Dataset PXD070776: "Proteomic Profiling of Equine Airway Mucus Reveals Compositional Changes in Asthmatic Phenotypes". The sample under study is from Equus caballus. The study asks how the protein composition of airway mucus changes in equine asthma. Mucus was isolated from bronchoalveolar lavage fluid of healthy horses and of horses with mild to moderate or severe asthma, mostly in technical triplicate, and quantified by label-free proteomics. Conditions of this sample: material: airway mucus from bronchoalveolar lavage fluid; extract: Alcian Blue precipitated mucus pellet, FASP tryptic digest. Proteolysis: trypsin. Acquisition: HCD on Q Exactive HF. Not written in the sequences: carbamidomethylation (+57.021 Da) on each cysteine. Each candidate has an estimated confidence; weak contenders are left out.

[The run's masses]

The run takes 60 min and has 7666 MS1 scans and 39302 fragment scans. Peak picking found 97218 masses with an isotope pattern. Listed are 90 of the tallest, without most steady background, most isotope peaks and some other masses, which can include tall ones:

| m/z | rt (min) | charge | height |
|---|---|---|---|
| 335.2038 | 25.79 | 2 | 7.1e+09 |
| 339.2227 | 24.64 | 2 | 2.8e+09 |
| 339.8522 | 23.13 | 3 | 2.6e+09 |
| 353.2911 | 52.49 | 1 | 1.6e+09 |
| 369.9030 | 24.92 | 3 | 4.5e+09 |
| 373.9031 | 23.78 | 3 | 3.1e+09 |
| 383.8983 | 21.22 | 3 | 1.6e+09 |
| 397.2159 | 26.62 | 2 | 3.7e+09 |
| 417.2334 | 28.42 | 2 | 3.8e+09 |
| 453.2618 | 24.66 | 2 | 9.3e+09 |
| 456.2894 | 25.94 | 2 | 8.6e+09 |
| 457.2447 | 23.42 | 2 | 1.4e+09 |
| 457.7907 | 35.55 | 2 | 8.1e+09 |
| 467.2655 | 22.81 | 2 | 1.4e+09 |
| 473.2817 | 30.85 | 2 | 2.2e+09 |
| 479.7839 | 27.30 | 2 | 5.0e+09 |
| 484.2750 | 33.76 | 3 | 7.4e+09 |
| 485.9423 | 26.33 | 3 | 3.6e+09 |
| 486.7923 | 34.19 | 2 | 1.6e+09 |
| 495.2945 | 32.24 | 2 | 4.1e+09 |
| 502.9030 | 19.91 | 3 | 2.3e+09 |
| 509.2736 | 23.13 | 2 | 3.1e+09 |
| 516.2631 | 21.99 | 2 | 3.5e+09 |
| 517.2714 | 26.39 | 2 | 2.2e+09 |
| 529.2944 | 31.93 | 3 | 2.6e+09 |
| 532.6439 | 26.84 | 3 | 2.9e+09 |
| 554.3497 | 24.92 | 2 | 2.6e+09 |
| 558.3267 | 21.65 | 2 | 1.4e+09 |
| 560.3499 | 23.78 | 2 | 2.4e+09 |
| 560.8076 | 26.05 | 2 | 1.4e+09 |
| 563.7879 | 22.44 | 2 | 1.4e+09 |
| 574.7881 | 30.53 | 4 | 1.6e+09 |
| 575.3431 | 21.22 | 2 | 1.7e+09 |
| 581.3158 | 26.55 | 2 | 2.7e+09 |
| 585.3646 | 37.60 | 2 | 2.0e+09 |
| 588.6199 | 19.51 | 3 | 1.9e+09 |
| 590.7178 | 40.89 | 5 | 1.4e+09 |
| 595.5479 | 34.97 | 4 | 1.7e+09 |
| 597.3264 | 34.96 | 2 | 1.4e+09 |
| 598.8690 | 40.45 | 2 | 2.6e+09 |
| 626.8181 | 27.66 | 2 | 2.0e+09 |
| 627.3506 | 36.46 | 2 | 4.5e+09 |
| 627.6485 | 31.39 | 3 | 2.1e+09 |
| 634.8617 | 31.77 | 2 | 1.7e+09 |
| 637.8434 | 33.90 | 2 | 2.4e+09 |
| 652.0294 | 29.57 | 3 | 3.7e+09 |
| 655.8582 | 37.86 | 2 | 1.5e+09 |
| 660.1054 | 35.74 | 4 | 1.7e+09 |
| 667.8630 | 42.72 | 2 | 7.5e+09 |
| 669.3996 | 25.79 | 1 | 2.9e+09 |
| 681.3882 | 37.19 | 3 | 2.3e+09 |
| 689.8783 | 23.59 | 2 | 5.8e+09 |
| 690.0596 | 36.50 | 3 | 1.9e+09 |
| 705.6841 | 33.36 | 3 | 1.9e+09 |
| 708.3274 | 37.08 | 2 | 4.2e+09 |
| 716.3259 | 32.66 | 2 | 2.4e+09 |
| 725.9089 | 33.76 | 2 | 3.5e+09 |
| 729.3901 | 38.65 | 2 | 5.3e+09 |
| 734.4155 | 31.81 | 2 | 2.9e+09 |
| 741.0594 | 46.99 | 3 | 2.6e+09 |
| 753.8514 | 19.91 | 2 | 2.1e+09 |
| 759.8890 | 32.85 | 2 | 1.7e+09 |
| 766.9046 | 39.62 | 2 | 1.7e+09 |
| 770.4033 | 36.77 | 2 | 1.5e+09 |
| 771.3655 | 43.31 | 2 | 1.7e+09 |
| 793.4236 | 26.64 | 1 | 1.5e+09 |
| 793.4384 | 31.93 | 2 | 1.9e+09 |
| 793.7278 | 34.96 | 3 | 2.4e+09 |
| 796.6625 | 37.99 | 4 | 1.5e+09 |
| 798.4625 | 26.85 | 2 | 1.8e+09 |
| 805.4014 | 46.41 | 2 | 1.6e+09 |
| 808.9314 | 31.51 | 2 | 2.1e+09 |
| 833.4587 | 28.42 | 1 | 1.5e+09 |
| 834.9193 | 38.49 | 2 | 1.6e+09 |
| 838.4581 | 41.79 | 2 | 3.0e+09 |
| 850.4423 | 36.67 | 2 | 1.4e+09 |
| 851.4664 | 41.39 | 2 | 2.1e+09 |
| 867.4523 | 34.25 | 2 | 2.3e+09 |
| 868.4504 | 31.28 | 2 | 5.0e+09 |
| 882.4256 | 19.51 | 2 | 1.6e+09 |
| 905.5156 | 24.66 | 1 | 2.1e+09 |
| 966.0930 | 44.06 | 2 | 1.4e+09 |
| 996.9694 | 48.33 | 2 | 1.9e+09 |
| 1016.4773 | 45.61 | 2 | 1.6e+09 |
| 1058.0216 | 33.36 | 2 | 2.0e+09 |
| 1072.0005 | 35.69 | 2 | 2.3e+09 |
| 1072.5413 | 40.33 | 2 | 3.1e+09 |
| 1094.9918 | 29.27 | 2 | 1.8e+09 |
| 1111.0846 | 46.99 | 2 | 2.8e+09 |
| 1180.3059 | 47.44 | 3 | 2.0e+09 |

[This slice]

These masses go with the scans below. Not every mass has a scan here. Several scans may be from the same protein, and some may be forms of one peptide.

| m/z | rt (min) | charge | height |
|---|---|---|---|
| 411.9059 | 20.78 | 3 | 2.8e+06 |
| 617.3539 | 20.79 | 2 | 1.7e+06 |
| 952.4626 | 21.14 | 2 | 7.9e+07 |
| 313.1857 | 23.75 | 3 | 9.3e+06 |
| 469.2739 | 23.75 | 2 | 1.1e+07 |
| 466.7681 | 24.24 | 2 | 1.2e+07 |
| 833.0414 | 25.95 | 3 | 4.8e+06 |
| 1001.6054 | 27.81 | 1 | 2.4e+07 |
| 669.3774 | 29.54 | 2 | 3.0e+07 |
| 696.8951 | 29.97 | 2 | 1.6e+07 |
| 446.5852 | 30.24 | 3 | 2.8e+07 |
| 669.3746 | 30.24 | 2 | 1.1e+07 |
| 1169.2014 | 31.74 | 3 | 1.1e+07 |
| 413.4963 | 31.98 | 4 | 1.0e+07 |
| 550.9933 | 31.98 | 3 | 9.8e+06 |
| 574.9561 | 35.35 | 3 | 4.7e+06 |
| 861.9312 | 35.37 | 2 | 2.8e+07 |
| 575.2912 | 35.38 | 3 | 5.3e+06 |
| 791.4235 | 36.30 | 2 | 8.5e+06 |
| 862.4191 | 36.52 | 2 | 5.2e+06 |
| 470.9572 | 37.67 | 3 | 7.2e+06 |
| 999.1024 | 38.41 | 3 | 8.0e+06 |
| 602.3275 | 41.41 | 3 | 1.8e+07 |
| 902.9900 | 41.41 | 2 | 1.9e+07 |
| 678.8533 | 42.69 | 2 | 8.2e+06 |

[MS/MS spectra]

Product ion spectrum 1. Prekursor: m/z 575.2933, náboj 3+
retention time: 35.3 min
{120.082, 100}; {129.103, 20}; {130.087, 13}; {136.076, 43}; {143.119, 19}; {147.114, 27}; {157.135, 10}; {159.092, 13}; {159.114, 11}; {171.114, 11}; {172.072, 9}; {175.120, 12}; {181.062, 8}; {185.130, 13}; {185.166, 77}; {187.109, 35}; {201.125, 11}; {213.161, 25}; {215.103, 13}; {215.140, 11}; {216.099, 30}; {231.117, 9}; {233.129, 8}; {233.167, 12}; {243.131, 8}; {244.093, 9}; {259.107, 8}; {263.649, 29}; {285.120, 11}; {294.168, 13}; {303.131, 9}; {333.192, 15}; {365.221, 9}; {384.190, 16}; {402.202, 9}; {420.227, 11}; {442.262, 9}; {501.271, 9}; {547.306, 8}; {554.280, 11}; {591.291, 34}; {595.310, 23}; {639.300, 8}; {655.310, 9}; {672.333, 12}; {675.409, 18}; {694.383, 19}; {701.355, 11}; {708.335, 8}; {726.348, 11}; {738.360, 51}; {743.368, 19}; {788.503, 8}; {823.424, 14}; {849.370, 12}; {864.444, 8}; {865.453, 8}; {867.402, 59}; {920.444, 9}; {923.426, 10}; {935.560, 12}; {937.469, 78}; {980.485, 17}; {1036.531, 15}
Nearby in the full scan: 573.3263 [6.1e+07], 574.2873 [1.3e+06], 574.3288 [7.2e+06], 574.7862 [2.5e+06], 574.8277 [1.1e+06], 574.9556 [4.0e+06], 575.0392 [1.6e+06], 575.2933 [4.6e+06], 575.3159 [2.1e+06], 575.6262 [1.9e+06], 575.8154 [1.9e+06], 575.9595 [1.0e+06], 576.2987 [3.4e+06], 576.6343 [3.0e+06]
Rank 1: SQSVVGNALEFGNSWK with an M+1 precursor - very strong
Source protein: VWFD domain-containing protein (A0A3Q2HF40)
What each peak is:
* 147.114 = y1
* 333.192 = y2
* 420.227 = y3
* 591.291 = y5
* 738.360 = y6
* 867.402 = y7
* 980.485 = y8
* 216.099 = b2
* 303.131 = b3
* 402.202 = b4
* 501.271 = b5
* 672.333 = b7
* 743.368 = b8
* 129.103 = y1-18
* 130.087 = y1-17
* 285.120 = b3-18
* 384.190 = b4-18
* 655.310 = b7-17
* 726.348 = b8-17
* 259.107 = GNS internal
* 120.082 = immonium F
* 159.092 = immonium W

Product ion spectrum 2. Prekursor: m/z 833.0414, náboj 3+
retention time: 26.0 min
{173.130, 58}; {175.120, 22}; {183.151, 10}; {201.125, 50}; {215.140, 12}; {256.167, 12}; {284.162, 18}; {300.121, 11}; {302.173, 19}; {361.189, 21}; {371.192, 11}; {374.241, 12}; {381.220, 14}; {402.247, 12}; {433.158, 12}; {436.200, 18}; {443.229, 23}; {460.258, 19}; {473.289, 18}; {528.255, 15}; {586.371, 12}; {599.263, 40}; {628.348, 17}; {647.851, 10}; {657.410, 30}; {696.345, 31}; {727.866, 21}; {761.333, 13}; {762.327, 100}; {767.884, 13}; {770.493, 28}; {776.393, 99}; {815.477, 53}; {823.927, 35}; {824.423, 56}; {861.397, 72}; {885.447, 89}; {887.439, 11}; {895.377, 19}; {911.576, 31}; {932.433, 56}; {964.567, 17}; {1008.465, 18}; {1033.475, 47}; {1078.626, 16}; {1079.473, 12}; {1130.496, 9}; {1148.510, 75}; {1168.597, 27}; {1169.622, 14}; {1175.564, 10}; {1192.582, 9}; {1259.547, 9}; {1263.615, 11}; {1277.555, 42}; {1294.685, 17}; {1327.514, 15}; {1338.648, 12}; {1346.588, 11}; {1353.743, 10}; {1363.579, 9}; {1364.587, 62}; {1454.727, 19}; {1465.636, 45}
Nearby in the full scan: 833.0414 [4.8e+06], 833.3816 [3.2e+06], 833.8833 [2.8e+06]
Rank 1: RQENPAPASGGGGGEQDFM(ox)SDLMK with an M+2 precursor - weak; RQENPAPASGGGGGEQDFMSDLM(ox)K with an M+2 precursor - very weak
Same sequence; the site is what is uncertain.
Source protein: Amyloid beta A4 precursor protein-binding family B member 1-interacting protein (APBB1IP, F6WE40), if the peptide is right
What each peak is, taking the likeliest candidate:
* 1130.496 = y9
* 1259.547 = y10
* 528.255 = b4
* 696.345 = b6

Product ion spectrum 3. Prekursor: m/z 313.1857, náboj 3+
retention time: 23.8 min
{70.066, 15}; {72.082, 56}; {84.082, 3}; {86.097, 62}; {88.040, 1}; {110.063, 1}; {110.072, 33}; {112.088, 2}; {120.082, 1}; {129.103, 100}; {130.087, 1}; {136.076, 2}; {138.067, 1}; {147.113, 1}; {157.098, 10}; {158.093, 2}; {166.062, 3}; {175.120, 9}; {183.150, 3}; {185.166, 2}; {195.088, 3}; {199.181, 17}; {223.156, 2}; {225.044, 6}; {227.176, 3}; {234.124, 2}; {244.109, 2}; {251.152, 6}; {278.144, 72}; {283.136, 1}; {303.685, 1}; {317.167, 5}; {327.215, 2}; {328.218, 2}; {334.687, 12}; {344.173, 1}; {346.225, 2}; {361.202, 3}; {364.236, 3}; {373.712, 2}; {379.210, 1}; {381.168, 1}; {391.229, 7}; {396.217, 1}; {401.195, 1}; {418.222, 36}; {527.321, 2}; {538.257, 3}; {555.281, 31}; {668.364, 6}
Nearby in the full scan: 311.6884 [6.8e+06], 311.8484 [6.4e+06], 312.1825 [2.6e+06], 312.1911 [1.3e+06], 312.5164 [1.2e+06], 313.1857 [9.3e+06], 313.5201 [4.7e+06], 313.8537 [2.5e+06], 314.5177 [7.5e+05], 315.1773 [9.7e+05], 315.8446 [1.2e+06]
Rank 1: GVLLHGWR - very strong
Source protein: VWFD domain-containing protein (A0A3Q2HF40)
What each peak is:
* 175.120 = y1
* 361.202 = y2
* 418.222 = y3
* 555.281 = y4
* 278.144 = y4^2
* 668.364 = y5
* 334.687 = y5^2
* 391.229 = y6^2
* 157.098 = b2
* 158.093 = y1-17
* 344.173 = y2-17
* 401.195 = y3-17
* 538.257 = y4-17
* 129.103 = a2
* 195.088 = HG internal
* 199.181 = LL-28 internal
* 223.156 = LH-28 internal
* 227.176 = LL internal
* 244.109 = GW internal
* 251.152 = LH internal
* 364.236 = LLH internal
* 381.168 = HGW internal
* 72.082 = immonium V
* 86.097 = immonium L/I
* 110.072 = immonium H
* 112.088 = immonium R-17

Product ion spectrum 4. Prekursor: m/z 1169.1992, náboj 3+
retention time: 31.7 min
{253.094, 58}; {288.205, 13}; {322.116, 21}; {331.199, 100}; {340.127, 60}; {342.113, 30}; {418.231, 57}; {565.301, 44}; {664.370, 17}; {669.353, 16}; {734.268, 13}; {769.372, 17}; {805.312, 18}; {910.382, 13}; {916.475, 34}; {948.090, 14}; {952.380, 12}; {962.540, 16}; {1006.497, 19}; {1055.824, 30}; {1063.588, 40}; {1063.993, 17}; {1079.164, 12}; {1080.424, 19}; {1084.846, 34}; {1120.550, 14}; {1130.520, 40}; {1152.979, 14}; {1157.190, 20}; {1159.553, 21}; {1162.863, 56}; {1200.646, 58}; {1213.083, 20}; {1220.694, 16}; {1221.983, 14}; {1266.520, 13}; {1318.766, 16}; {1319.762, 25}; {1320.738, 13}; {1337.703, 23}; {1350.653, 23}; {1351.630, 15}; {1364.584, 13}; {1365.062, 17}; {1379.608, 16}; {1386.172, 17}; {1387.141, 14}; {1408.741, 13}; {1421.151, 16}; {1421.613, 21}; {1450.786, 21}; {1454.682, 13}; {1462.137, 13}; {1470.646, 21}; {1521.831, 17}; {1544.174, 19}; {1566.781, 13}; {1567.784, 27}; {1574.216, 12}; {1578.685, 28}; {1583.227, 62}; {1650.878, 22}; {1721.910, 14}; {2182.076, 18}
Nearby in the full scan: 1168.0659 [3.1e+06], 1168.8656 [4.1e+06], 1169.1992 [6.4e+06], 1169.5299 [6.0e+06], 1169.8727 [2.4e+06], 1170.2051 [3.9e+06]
Rank 1: unidentified

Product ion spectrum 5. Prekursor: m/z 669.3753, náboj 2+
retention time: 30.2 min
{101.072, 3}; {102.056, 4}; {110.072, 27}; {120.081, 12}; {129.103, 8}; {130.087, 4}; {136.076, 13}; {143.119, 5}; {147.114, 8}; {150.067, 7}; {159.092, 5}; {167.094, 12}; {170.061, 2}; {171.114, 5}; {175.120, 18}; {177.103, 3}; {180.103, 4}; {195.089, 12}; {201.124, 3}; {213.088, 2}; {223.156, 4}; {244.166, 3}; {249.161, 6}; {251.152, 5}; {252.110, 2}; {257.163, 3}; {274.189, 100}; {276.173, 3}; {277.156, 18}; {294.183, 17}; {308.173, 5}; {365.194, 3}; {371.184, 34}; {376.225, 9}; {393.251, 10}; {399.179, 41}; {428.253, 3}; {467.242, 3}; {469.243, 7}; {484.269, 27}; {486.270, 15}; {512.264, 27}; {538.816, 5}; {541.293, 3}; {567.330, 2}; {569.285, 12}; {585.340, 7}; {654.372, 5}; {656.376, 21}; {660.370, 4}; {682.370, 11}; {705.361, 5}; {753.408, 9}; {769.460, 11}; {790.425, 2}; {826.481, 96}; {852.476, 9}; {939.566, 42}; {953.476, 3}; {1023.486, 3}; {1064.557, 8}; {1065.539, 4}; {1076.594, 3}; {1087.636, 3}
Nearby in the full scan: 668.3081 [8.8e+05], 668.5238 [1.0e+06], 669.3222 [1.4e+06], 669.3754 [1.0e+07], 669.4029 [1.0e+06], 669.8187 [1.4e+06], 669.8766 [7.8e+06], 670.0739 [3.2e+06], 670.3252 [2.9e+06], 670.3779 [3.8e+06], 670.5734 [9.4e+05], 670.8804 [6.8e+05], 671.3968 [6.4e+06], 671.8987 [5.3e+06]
Rank 1: GFGHIGIAVPDVR - very strong
Source protein: Lactoylglutathione lyase (GLO1, A0A9L0SIU8)
What each peak is:
* 175.120 = y1
* 274.189 = y2
* 486.270 = y4
* 585.340 = y5
* 656.376 = y6
* 769.460 = y7
* 826.481 = y8
* 939.566 = y9
* 538.816 = y10^2
* 567.330 = y11^2
* 399.179 = b4
* 512.264 = b5
* 569.285 = b6
* 682.370 = b7
* 753.408 = b8
* 852.476 = b9
* 1064.557 = b11
* 257.163 = y2-17
* 469.243 = y4-17
* 376.225 = y7-18^2
* 177.103 = a2
* 371.184 = a4
* 484.269 = a5
* 541.293 = a6
* 654.372 = a7
* 660.370 = precursor-18^2
* 143.119 = IG-28 internal
* 167.094 = GH-28 internal
* 171.114 = IG internal
* 195.089 = GH internal
* 213.088 = PD internal
* 223.156 = HI-28 internal
* 251.152 = HI internal
* 308.173 = GHI internal
* 365.194 = GHIG internal
* 110.072 = immonium H
* 120.081 = immonium F

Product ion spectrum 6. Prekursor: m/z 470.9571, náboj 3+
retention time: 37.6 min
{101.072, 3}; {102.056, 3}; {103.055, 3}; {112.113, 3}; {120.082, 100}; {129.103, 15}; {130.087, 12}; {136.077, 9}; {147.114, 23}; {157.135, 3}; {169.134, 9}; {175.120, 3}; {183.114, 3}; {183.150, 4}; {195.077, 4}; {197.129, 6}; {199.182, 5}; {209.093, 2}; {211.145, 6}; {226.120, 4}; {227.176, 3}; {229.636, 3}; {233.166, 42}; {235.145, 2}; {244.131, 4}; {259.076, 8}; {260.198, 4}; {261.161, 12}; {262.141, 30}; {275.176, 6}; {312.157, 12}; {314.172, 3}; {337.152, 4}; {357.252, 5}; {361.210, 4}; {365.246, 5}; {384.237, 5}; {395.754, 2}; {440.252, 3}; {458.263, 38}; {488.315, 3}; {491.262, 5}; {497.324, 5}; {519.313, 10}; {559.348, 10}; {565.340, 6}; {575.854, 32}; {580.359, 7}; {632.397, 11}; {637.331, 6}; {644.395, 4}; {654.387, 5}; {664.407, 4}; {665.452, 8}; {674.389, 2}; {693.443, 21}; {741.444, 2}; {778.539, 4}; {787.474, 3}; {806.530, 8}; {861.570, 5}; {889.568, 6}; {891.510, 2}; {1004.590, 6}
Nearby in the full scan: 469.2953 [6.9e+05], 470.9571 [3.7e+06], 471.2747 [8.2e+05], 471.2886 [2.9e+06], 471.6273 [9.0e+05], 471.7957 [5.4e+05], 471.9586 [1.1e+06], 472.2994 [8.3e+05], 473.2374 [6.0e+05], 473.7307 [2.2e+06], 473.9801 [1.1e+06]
Rank 1: FLINRLPVPVDK - very strong
Source protein: Secretoglobin family 3A member 2 (SCGB3A2, F6R7P8)
What each peak is:
* 147.114 = y1
* 262.141 = y2
* 361.210 = y3
* 458.263 = y4
* 229.636 = y4^2
* 654.387 = y6
* 384.237 = y7^2
* 519.313 = y9^2
* 575.854 = y10^2
* 632.397 = y11^2
* 261.161 = b2
* 644.395 = b5
* 129.103 = y1-18
* 130.087 = y1-17
* 244.131 = y2-18
* 440.252 = y4-18
* 233.166 = a2
* 169.134 = PV-28 internal
* 183.150 = LP-28 internal
* 197.129 = PV internal
* 199.182 = LI-28 internal
* 211.145 = LP internal
* 227.176 = LI internal
* 312.157 = PVD internal
* 497.324 = LINR internal
* 120.082 = immonium F

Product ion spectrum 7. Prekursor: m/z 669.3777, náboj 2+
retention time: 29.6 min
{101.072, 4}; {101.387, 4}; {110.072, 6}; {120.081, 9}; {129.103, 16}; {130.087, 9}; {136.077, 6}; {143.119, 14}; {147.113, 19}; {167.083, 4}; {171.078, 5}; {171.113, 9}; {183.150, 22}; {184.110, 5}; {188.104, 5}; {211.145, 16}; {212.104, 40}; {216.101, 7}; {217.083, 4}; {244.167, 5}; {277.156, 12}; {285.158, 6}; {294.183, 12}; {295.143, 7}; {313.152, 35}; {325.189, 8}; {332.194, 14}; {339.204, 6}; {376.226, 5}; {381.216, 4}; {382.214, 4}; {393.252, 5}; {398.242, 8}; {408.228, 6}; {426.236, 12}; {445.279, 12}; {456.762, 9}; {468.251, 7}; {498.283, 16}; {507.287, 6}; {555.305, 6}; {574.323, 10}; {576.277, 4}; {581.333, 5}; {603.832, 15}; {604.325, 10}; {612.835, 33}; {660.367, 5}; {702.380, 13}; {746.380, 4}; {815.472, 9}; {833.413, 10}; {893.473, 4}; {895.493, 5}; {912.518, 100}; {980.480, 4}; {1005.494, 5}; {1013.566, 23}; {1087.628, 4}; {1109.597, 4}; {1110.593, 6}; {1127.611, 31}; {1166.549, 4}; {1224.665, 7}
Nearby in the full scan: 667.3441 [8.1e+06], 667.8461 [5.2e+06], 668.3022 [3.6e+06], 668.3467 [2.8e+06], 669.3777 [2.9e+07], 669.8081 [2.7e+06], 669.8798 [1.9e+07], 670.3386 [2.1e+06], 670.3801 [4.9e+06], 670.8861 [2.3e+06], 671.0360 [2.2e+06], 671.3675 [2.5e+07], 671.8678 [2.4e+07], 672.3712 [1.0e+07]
Rank 1: LPNTPLQELGQK - very strong
Source protein: VWFD domain-containing protein (A0A3Q2HF40)
What each peak is:
* 147.113 = y1
* 332.194 = y3
* 445.279 = y4
* 574.323 = y5
* 702.380 = y6
* 815.472 = y7
* 912.518 = y8
* 456.762 = y8^2
* 1013.566 = y9
* 507.287 = y9^2
* 1127.611 = y10
* 1224.665 = y11
* 612.835 = y11^2
* 211.145 = b2
* 325.189 = b3
* 426.236 = b4
* 893.473 = b8
* 129.103 = y1-18
* 130.087 = y1-17
* 895.493 = y8-17
* 498.283 = y9-18^2
* 1109.597 = y10-18
* 1110.593 = y10-17
* 555.305 = y10-18^2
* 603.832 = y11-18^2
* 604.325 = y11-17^2
* 183.150 = a2
* 398.242 = a4
* 660.367 = precursor-18^2
* 143.119 = LG-28 internal
* 171.113 = LG internal
* 184.110 = PN-28 internal
* 188.104 = NT-28 internal
* 212.104 = PN internal
* 216.101 = NT internal
* 295.143 = PNT-18 internal
* 313.152 = PNT internal
* 339.204 = PLQ internal
* 468.251 = PLQE internal
* 581.333 = PLQEL internal
* 101.072 = immonium Q

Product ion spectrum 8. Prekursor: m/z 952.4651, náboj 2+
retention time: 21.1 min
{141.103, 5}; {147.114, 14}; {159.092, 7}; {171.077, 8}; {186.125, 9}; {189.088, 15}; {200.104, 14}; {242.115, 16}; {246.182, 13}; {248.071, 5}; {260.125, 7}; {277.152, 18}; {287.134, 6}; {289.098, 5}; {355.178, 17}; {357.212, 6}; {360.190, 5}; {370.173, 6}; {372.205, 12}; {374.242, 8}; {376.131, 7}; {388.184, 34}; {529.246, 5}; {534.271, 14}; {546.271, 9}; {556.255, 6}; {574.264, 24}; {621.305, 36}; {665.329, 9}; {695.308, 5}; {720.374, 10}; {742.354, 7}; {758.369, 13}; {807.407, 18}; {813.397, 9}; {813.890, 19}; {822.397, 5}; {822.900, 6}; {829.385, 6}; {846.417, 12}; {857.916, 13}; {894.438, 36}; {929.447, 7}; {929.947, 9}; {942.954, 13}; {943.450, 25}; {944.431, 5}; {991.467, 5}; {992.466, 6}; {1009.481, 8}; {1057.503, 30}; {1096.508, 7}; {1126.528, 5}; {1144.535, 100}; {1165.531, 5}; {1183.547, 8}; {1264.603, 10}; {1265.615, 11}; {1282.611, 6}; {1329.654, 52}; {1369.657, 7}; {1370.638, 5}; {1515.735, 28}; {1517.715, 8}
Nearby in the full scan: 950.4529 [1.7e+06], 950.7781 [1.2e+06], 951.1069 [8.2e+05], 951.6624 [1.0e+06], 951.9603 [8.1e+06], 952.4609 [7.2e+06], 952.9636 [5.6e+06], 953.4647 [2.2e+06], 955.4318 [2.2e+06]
Rank 1: no confident match

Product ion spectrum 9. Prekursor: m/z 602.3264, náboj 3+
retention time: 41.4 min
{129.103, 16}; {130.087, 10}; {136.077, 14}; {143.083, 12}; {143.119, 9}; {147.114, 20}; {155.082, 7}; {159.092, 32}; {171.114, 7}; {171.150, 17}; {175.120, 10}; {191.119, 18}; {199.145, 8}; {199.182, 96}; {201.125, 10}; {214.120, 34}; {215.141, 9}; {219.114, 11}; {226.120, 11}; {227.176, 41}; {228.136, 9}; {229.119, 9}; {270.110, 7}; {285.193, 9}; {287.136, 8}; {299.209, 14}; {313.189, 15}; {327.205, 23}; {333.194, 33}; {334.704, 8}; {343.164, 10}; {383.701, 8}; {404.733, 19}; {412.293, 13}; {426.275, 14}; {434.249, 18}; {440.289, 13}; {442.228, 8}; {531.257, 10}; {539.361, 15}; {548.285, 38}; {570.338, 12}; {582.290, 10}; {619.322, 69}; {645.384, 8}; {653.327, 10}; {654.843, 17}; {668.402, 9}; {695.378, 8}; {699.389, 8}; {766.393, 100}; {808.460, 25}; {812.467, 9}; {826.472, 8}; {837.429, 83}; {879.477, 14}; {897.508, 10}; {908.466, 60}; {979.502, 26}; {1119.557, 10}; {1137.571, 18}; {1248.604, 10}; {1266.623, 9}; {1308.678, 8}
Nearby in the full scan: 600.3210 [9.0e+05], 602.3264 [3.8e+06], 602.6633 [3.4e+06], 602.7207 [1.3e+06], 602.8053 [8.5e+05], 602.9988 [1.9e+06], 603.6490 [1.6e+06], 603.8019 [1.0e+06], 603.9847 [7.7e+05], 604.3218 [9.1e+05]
Rank 1: ILGGVVEGTAAAFANTWK - very strong
Source protein: VWFD domain-containing protein (A0A3Q2HF40)
What each peak is:
* 147.114 = y1
* 333.194 = y2
* 548.285 = y4
* 619.322 = y5
* 766.393 = y6
* 383.701 = y6^2
* 837.429 = y7
* 908.466 = y8
* 979.502 = y9
* 1137.571 = y11
* 1266.623 = y12
* 227.176 = b2
* 440.289 = b5
* 539.361 = b6
* 668.402 = b7
* 826.472 = b9
* 897.508 = b10
* 129.103 = y1-18
* 130.087 = y1-17
* 531.257 = y4-17
* 1119.557 = y11-18
* 1248.604 = y12-18
* 808.460 = b9-18
* 199.182 = a2
* 412.293 = a5
* 143.083 = AA internal
* 143.119 = LG-28 internal
* 171.114 = LG internal
* 171.150 = VV-28 internal
* 191.119 = AF-28 internal
* 199.145 = VV internal
* 201.125 = VE-28 internal
* 214.120 = GGV internal
* 219.114 = AF internal
* 228.136 = LGG internal
* 229.119 = VE internal
* 287.136 = ANT internal
* 313.189 = GGVV internal
* 327.205 = LGGV internal
* 159.092 = immonium W

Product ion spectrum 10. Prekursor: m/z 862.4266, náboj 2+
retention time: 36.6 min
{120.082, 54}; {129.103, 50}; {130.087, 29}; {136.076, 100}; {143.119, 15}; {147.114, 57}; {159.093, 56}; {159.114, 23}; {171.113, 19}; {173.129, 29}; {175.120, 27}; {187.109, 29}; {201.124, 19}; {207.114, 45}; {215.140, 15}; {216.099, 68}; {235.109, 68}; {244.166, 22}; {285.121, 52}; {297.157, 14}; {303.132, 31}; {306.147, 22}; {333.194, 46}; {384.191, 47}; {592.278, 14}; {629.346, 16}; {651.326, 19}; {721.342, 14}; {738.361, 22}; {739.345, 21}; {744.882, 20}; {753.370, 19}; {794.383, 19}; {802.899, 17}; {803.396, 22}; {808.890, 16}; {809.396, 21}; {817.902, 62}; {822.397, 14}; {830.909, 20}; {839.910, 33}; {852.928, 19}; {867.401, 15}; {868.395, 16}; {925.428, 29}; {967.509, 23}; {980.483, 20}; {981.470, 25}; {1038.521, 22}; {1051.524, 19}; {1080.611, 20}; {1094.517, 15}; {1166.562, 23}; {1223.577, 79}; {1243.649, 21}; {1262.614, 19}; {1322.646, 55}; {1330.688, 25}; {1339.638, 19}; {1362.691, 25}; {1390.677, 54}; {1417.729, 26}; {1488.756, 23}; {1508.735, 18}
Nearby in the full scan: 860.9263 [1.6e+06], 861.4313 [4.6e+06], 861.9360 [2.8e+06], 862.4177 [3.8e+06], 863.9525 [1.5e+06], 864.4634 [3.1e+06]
Rank 1: SQSVVGN(deam)ALEFGNSWK - moderate; SQSVVGNALEFGN(deam)SWK - very weak
Same sequence; the site is what is uncertain.
Source protein: VWFD domain-containing protein (A0A3Q2HF40)
What each peak is, taking the likeliest candidate:
* 147.114 = y1
* 333.194 = y2
* 738.361 = y6
* 867.401 = y7
* 980.483 = y8
* 1051.524 = y9
* 1166.562 = y10
* 1223.577 = y11
* 1322.646 = y12
* 1508.735 = y14
* 216.099 = b2
* 303.132 = b3
* 129.103 = y1-18
* 130.087 = y1-17
* 285.121 = b3-18
* 384.191 = b4-18
* 120.082 = immonium F
* 159.093 = immonium W

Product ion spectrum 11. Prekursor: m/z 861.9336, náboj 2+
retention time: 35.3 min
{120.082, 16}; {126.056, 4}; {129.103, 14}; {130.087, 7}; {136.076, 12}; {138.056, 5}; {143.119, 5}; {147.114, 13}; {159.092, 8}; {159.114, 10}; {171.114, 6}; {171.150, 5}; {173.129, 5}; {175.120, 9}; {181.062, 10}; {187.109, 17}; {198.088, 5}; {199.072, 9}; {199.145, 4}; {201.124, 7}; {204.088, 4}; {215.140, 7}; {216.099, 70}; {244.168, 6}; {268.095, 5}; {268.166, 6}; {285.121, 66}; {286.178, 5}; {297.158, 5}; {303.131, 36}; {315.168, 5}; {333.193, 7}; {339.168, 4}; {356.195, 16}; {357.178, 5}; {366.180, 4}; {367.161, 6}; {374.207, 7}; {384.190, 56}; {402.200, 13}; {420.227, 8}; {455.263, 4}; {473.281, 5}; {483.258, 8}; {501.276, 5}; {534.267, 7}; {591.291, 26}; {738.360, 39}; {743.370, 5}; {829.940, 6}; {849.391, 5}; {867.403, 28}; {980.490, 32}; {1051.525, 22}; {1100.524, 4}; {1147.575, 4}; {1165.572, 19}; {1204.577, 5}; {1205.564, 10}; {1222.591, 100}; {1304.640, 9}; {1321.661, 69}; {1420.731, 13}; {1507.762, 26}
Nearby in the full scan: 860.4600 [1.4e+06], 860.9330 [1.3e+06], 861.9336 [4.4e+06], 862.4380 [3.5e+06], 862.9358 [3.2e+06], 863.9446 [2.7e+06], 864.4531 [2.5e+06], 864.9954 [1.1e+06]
Rank 1: SQSVVGNALEFGNSWK - very strong
Source protein: VWFD domain-containing protein (A0A3Q2HF40)
What each peak is:
* 147.114 = y1
* 333.193 = y2
* 420.227 = y3
* 534.267 = y4
* 591.291 = y5
* 738.360 = y6
* 867.403 = y7
* 980.490 = y8
* 1051.525 = y9
* 1165.572 = y10
* 1222.591 = y11
* 1321.661 = y12
* 1420.731 = y13
* 1507.762 = y14
* 216.099 = b2
* 303.131 = b3
* 402.200 = b4
* 743.370 = b8
* 129.103 = y1-18
* 130.087 = y1-17
* 849.391 = y7-18
* 1204.577 = y11-18
* 1205.564 = y11-17
* 1304.640 = y12-17
* 198.088 = b2-18
* 199.072 = b2-17
* 285.121 = b3-18
* 384.190 = b4-18
* 483.258 = b5-18
* 374.207 = a4
* 159.114 = SV-28 internal
* 171.150 = VV-28 internal
* 187.109 = SV internal
* 199.145 = VV internal
* 268.166 = SVV-18 internal
* 286.178 = SVV internal
* 297.158 = QSV-18 internal
* 315.168 = QSV internal
* 356.195 = GNAL internal
* 120.082 = immonium F
* 159.092 = immonium W

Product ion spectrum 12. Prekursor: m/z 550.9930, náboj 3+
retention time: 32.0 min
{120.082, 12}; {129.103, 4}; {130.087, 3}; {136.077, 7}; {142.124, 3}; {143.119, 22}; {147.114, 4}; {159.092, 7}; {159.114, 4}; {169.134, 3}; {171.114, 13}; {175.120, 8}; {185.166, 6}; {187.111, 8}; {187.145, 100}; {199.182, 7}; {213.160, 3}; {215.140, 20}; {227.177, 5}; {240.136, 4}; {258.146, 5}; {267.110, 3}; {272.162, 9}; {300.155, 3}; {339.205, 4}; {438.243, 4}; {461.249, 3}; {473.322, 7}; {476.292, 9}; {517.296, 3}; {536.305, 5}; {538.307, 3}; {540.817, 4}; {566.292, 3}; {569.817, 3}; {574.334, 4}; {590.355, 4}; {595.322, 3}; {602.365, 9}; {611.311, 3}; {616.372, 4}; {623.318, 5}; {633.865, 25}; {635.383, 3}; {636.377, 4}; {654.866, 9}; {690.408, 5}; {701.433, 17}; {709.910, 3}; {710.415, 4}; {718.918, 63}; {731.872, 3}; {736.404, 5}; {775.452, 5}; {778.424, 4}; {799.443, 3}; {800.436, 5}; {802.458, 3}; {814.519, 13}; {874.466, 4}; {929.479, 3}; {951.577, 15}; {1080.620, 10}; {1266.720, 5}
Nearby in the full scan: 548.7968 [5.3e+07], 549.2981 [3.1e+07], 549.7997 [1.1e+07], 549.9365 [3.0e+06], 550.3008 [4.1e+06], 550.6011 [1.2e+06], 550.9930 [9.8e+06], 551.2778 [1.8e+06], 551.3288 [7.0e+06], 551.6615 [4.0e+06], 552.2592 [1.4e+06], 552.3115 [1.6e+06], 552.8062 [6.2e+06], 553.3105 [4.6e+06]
Rank 1: TLGISVEHLVEGLRK - very strong
Source protein: Secretoglobin family 3A member 2 (SCGB3A2, F6R7P8)
What each peak is:
* 147.114 = y1
* 473.322 = y4
* 602.365 = y5
* 701.433 = y6
* 814.519 = y7
* 951.577 = y8
* 476.292 = y8^2
* 1080.620 = y9
* 540.817 = y9^2
* 1266.720 = y11
* 633.865 = y11^2
* 690.408 = y12^2
* 718.918 = y13^2
* 775.452 = y14^2
* 215.140 = b2
* 272.162 = b3
* 129.103 = y1-18
* 130.087 = y1-17
* 709.910 = y13-18^2
* 187.145 = a2
* 143.119 = LG-28 internal
* 171.114 = LG internal
* 185.166 = LV-28 internal
* 213.160 = LV internal
* 240.136 = GIS-18 internal
* 258.146 = GIS internal
* 267.110 = EH internal
* 300.155 = EGL internal
* 710.415 = y13-18^2 13C

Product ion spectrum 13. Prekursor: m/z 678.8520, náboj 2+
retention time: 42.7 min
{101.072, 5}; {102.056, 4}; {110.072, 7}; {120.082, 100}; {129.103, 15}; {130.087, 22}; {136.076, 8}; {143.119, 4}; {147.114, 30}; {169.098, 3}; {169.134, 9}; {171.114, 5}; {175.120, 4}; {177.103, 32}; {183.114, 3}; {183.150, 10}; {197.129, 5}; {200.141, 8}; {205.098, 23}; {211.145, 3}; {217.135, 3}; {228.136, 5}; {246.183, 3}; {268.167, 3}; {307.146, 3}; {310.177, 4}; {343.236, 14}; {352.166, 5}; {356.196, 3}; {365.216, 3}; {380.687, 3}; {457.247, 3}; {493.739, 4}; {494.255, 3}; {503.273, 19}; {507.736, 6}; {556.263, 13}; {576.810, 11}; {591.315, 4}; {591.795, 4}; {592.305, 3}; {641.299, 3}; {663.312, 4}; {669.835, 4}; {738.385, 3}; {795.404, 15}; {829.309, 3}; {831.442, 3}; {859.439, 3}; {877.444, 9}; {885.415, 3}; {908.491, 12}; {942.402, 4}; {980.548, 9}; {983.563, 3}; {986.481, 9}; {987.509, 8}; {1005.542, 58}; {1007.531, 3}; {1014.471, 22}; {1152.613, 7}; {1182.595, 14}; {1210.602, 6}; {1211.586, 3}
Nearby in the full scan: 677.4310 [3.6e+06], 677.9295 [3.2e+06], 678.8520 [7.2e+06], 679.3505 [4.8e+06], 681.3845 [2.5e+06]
Rank 1: none found

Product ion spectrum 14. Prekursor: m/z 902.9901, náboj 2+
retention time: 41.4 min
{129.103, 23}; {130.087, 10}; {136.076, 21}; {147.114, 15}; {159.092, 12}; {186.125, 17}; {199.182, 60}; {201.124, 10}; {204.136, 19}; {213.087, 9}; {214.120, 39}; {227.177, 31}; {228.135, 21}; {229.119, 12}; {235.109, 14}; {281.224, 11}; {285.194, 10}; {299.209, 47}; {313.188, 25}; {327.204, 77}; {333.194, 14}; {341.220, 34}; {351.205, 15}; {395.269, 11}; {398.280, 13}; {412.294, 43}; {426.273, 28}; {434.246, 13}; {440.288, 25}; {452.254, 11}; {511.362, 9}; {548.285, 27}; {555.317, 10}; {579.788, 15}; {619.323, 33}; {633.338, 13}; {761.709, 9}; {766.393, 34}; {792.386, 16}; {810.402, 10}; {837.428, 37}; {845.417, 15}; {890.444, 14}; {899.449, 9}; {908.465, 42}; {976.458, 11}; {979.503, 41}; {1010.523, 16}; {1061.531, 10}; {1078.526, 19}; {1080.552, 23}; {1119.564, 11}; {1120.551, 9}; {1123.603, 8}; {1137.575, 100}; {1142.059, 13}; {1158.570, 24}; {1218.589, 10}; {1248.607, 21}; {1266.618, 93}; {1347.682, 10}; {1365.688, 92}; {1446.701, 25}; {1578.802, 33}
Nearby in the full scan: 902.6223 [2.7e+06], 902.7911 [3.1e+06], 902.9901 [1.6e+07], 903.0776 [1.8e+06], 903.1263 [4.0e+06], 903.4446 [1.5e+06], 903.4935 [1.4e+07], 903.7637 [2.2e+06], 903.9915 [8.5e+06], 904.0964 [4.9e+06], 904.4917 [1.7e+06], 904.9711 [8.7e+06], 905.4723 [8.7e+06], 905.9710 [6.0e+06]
The same neutral mass as scan 9, at another charge and at about the same time. The peaks in common include that scan's y4, y5, y6, y7, y8, y9, y11 and y12.
Rank 1: ILGGVVEGTAAAFANTWK - very strong
Source protein: VWFD domain-containing protein (A0A3Q2HF40)
What each peak is:
* 147.114 = y1
* 333.194 = y2
* 434.246 = y3
* 548.285 = y4
* 619.323 = y5
* 766.393 = y6
* 837.428 = y7
* 908.465 = y8
* 979.503 = y9
* 1080.552 = y10
* 1137.575 = y11
* 1266.618 = y12
* 1365.688 = y13
* 1578.802 = y16
* 227.177 = b2
* 341.220 = b4
* 440.288 = b5
* 129.103 = y1-18
* 130.087 = y1-17
* 1119.564 = y11-18
* 1120.551 = y11-17
* 1248.607 = y12-18
* 1347.682 = y13-18
* 199.182 = a2
* 412.294 = a5
* 201.124 = VE-28 internal
* 214.120 = GGV internal
* 228.135 = LGG internal
* 229.119 = VE internal
* 313.188 = GGVV internal
* 327.204 = LGGV internal
* 159.092 = immonium W

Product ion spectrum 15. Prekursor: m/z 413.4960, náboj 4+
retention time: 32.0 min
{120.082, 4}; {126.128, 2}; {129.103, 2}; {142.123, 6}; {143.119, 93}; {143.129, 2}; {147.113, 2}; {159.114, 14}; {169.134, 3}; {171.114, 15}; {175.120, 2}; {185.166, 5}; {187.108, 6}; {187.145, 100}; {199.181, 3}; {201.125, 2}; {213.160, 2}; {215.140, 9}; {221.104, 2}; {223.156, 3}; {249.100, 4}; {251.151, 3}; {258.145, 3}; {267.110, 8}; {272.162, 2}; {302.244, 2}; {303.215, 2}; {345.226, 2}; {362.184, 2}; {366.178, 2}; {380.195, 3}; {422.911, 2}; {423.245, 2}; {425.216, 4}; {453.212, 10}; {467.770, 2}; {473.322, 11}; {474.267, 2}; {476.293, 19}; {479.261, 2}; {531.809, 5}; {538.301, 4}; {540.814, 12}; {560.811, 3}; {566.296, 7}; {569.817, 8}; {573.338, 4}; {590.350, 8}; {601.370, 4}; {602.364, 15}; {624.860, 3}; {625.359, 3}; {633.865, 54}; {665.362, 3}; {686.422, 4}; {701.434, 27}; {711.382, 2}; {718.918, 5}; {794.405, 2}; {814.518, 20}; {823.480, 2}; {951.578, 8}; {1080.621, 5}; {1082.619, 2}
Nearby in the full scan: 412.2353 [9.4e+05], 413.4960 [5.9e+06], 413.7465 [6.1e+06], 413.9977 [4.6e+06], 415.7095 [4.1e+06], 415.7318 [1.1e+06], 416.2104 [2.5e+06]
The same neutral mass as scan 12, at another charge and at about the same time. Shared peaks include that scan's y6, y7, y8, y8^2, y9, y9^2, y11^2 and y13^2.
Rank 1: TLGISVEHLVEGLRK - very strong
Source protein: Secretoglobin family 3A member 2 (SCGB3A2, F6R7P8)
What each peak is:
* 147.113 = y1
* 303.215 = y2
* 473.322 = y4
* 602.364 = y5
* 701.434 = y6
* 814.518 = y7
* 951.578 = y8
* 476.293 = y8^2
* 1080.621 = y9
* 540.814 = y9^2
* 590.350 = y10^2
* 633.865 = y11^2
* 422.911 = y11^3
* 718.918 = y13^2
* 215.140 = b2
* 272.162 = b3
* 129.103 = y1-18
* 531.809 = y9-18^2
* 624.860 = y11-18^2
* 187.145 = a2
* 143.119 = LG-28 internal
* 159.114 = SV-28 internal
* 171.114 = LG internal
* 185.166 = LV-28 internal
* 187.108 = SV internal
* 201.125 = IS internal
* 213.160 = LV internal
* 223.156 = HL-28 internal
* 249.100 = EH-18 internal
* 251.151 = HL internal
* 258.145 = GIS internal
* 267.110 = EH internal
* 362.184 = EHL-18 internal
* 366.178 = VEH internal
* 380.195 = EHL internal
* 453.212 = SVEH internal
* 479.261 = VEHL internal
* 423.245 = y11^3 13C
* 625.359 = y11-18^2 13C

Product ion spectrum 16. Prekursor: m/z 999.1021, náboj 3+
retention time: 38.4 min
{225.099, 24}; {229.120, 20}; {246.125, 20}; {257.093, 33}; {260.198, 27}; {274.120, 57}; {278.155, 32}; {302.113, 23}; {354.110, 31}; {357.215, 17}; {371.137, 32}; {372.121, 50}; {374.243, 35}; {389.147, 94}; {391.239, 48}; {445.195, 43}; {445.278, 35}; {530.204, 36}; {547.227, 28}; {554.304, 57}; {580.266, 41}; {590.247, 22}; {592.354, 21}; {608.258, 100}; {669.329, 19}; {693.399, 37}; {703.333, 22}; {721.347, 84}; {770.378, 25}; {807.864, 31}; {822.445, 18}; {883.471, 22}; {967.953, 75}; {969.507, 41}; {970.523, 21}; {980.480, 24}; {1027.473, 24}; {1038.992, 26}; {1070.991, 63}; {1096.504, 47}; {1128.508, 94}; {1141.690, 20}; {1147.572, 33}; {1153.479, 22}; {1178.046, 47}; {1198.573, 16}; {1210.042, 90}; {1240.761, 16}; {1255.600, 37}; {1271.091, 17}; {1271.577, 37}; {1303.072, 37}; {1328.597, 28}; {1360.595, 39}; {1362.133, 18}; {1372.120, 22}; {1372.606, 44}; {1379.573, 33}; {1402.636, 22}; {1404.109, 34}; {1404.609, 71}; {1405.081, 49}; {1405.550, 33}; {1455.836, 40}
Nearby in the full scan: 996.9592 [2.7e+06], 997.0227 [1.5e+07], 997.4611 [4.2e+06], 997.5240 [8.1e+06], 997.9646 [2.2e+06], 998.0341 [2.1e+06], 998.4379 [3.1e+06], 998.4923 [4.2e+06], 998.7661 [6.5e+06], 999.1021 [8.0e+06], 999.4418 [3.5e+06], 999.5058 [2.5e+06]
Rank 1: WSDWYDSGRPEPDM(ox)GGGDFETFANLK with an M+2 precursor - strong; WSDWYDSGRPEP(ox)DMGGGDFETFANLK with an M+2 precursor - very weak
Same sequence; the site is what is uncertain.
Source protein: VWFD domain-containing protein (A0A3Q2HF40)
What each peak is, taking the likeliest candidate:
* 260.198 = y2
* 374.243 = y3
* 445.278 = y4
* 592.354 = y5
* 693.399 = y6
* 822.445 = y7
* 969.507 = y8
* 1198.573 = y11
* 1255.600 = y12
* 1402.636 = y13
* 807.864 = y15^2
* 1027.473 = y19^2
* 1070.991 = y20^2
* 1128.508 = y21^2
* 1210.042 = y22^2
* 1303.072 = y23^2
* 1360.595 = y24^2
* 1404.109 = y25^2
* 274.120 = b2
* 389.147 = b3
* 1153.479 = b9
* 1379.573 = b11
* 357.215 = y3-17
* 1038.992 = y20-64^2
* 1096.504 = y21-64^2
* 1328.597 = y24-64^2
* 371.137 = b3-18
* 246.125 = a2
* 302.113 = DW internal
* 1404.609 = y25^2 13C

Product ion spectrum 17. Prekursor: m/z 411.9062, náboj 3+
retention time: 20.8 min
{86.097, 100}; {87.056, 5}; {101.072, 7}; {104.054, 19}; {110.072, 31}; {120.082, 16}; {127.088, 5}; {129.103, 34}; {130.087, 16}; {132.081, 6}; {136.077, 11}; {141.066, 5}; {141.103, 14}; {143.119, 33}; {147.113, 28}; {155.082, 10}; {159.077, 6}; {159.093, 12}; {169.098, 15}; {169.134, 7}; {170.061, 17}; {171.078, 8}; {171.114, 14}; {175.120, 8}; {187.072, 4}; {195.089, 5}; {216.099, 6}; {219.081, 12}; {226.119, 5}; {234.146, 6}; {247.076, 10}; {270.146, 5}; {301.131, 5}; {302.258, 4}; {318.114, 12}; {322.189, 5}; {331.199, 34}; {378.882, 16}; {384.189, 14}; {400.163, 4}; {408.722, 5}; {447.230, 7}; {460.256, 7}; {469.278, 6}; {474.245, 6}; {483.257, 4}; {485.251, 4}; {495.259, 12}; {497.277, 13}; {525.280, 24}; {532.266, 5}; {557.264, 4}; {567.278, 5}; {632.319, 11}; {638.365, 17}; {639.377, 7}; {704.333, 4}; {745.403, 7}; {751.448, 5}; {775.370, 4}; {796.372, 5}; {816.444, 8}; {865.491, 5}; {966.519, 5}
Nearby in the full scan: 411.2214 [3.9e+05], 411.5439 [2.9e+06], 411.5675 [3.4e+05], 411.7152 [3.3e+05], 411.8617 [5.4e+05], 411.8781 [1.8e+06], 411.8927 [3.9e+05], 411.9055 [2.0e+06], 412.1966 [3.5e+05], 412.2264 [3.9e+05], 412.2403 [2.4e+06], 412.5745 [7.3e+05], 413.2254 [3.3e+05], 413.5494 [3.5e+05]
Rank 1: VPATNILGHPSK - very strong
Source protein: Isovaleryl-CoA dehydrogenase, mitochondrial (IVD, A0A5F5PP93)
What each peak is:
* 147.113 = y1
* 234.146 = y2
* 331.199 = y3
* 525.280 = y5
* 638.365 = y6
* 751.448 = y7
* 865.491 = y8
* 378.882 = y11^3
* 483.257 = b5
* 129.103 = y1-18
* 130.087 = y1-17
* 226.119 = y4-17^2
* 169.134 = a2
* 270.146 = PAT internal
* 384.189 = PATN internal
* 497.277 = PATNI internal
* 86.097 = immonium L/I
* 87.056 = immonium N
* 110.072 = immonium H
Probable second peptide in the scan: VADMALHYANK [z=3] - b2 171.114, y4 495.259, y5 632.319, y6 745.403, y7 816.444

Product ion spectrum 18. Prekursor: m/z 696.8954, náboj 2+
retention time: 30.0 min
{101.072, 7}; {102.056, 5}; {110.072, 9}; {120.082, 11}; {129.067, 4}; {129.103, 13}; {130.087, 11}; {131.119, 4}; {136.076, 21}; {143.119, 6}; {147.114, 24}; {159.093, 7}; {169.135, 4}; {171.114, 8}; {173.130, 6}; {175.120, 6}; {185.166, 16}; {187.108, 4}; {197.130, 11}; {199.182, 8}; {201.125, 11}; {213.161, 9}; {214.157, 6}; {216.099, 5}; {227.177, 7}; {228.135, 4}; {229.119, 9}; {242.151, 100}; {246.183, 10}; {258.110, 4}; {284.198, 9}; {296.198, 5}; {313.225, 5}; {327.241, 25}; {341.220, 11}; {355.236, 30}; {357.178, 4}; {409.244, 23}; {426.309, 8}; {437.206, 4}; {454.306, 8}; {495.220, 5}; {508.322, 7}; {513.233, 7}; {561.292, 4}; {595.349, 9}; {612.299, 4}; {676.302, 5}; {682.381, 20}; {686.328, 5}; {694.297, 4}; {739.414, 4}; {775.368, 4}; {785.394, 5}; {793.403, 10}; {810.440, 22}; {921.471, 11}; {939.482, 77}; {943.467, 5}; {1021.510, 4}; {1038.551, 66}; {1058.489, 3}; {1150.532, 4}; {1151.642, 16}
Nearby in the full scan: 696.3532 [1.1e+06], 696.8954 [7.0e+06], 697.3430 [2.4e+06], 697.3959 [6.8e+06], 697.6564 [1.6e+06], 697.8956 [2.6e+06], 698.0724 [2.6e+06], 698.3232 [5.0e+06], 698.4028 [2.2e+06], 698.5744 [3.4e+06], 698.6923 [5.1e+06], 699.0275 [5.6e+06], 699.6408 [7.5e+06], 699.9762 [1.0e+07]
Rank 1: AGLLVEQSSVYVK - very strong
Source protein: VWFD domain-containing protein (A0A3Q2HF40)
What each peak is:
* 147.114 = y1
* 246.183 = y2
* 409.244 = y3
* 595.349 = y5
* 682.381 = y6
* 810.440 = y7
* 939.482 = y8
* 1038.551 = y9
* 1151.642 = y10
* 129.067 = b2
* 242.151 = b3
* 355.236 = b4
* 454.306 = b5
* 129.103 = y1-18
* 130.087 = y1-17
* 921.471 = y8-18
* 101.072 = a2
* 214.157 = a3
* 327.241 = a4
* 426.309 = a5
* 143.119 = GL-28 internal
* 171.114 = GL internal
* 185.166 = LV-28 internal
* 187.108 = SV internal
* 199.182 = LL-28 internal
* 201.125 = VE-28 internal
* 213.161 = LV internal
* 216.099 = QS internal
* 227.177 = LL internal
* 229.119 = VE internal
* 258.110 = EQ internal
* 284.198 = GLL internal
* 357.178 = VEQ internal
* 437.206 = SSVY internal
* 102.056 = immonium E
* 136.076 = immonium Y

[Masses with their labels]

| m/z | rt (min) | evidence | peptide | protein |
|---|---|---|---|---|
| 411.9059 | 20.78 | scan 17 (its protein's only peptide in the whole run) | VPATNILGHPSK | IVD (rests on one peptide) |
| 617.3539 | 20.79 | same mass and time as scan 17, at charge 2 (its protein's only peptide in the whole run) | VPATNILGHPSK | IVD (rests on one peptide) |
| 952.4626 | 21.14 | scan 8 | no label | - |
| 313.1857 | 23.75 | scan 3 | GVLLHGWR | VWFD domain-containing protein (A0A3Q2HF40) |
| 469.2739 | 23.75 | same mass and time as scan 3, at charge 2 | GVLLHGWR | VWFD domain-containing protein (A0A3Q2HF40) |
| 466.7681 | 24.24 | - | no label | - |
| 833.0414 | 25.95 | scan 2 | RQENPAPASGGGGGEQDFM(ox)SDLMK with an M+2 precursor (only a guess) | APBB1IP, if the peptide is right |
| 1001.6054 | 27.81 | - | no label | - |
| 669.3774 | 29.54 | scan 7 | LPNTPLQELGQK | VWFD domain-containing protein (A0A3Q2HF40) |
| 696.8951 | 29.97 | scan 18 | AGLLVEQSSVYVK | VWFD domain-containing protein (A0A3Q2HF40) |
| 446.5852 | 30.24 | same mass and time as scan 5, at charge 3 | GFGHIGIAVPDVR | GLO1 |
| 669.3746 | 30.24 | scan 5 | GFGHIGIAVPDVR | GLO1 |
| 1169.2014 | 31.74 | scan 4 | no label | - |
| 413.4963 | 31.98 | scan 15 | TLGISVEHLVEGLRK | SCGB3A2 |
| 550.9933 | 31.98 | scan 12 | TLGISVEHLVEGLRK | SCGB3A2 |
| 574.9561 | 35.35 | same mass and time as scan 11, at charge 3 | SQSVVGNALEFGNSWK | VWFD domain-containing protein (A0A3Q2HF40) |
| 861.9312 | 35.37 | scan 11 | SQSVVGNALEFGNSWK | VWFD domain-containing protein (A0A3Q2HF40) |
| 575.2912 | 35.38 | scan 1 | SQSVVGNALEFGNSWK with an M+1 precursor | VWFD domain-containing protein (A0A3Q2HF40) |
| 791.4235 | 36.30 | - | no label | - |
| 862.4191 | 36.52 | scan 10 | SQSVVGN(deam)ALEFGNSWK (site uncertain) | VWFD domain-containing protein (A0A3Q2HF40) |
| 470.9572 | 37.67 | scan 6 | FLINRLPVPVDK | SCGB3A2 |
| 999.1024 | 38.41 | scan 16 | WSDWYDSGRPEPDM(ox)GGGDFETFANLK with an M+2 precursor (site uncertain) | VWFD domain-containing protein (A0A3Q2HF40) |
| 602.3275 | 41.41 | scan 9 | ILGGVVEGTAAAFANTWK | VWFD domain-containing protein (A0A3Q2HF40) |
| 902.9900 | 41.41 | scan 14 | ILGGVVEGTAAAFANTWK | VWFD domain-containing protein (A0A3Q2HF40) |
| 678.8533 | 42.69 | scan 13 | no label | - |

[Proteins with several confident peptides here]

- Scans 1, 3, 7, 9, 10, 11, 14, 16 and 18: 6 peptides of VWFD domain-containing protein (A0A3Q2HF40). These scans cover residues 87-99, 503-520, 605-612, 936-951, 1212-1237 and 1257-1268 of its 1682 residues.
- Scans 6, 12 and 15: 2 peptides of Secretoglobin family 3A member 2 (SCGB3A2, F6R7P8). These scans cover residues 79-90 and 113-127 of its 151 residues.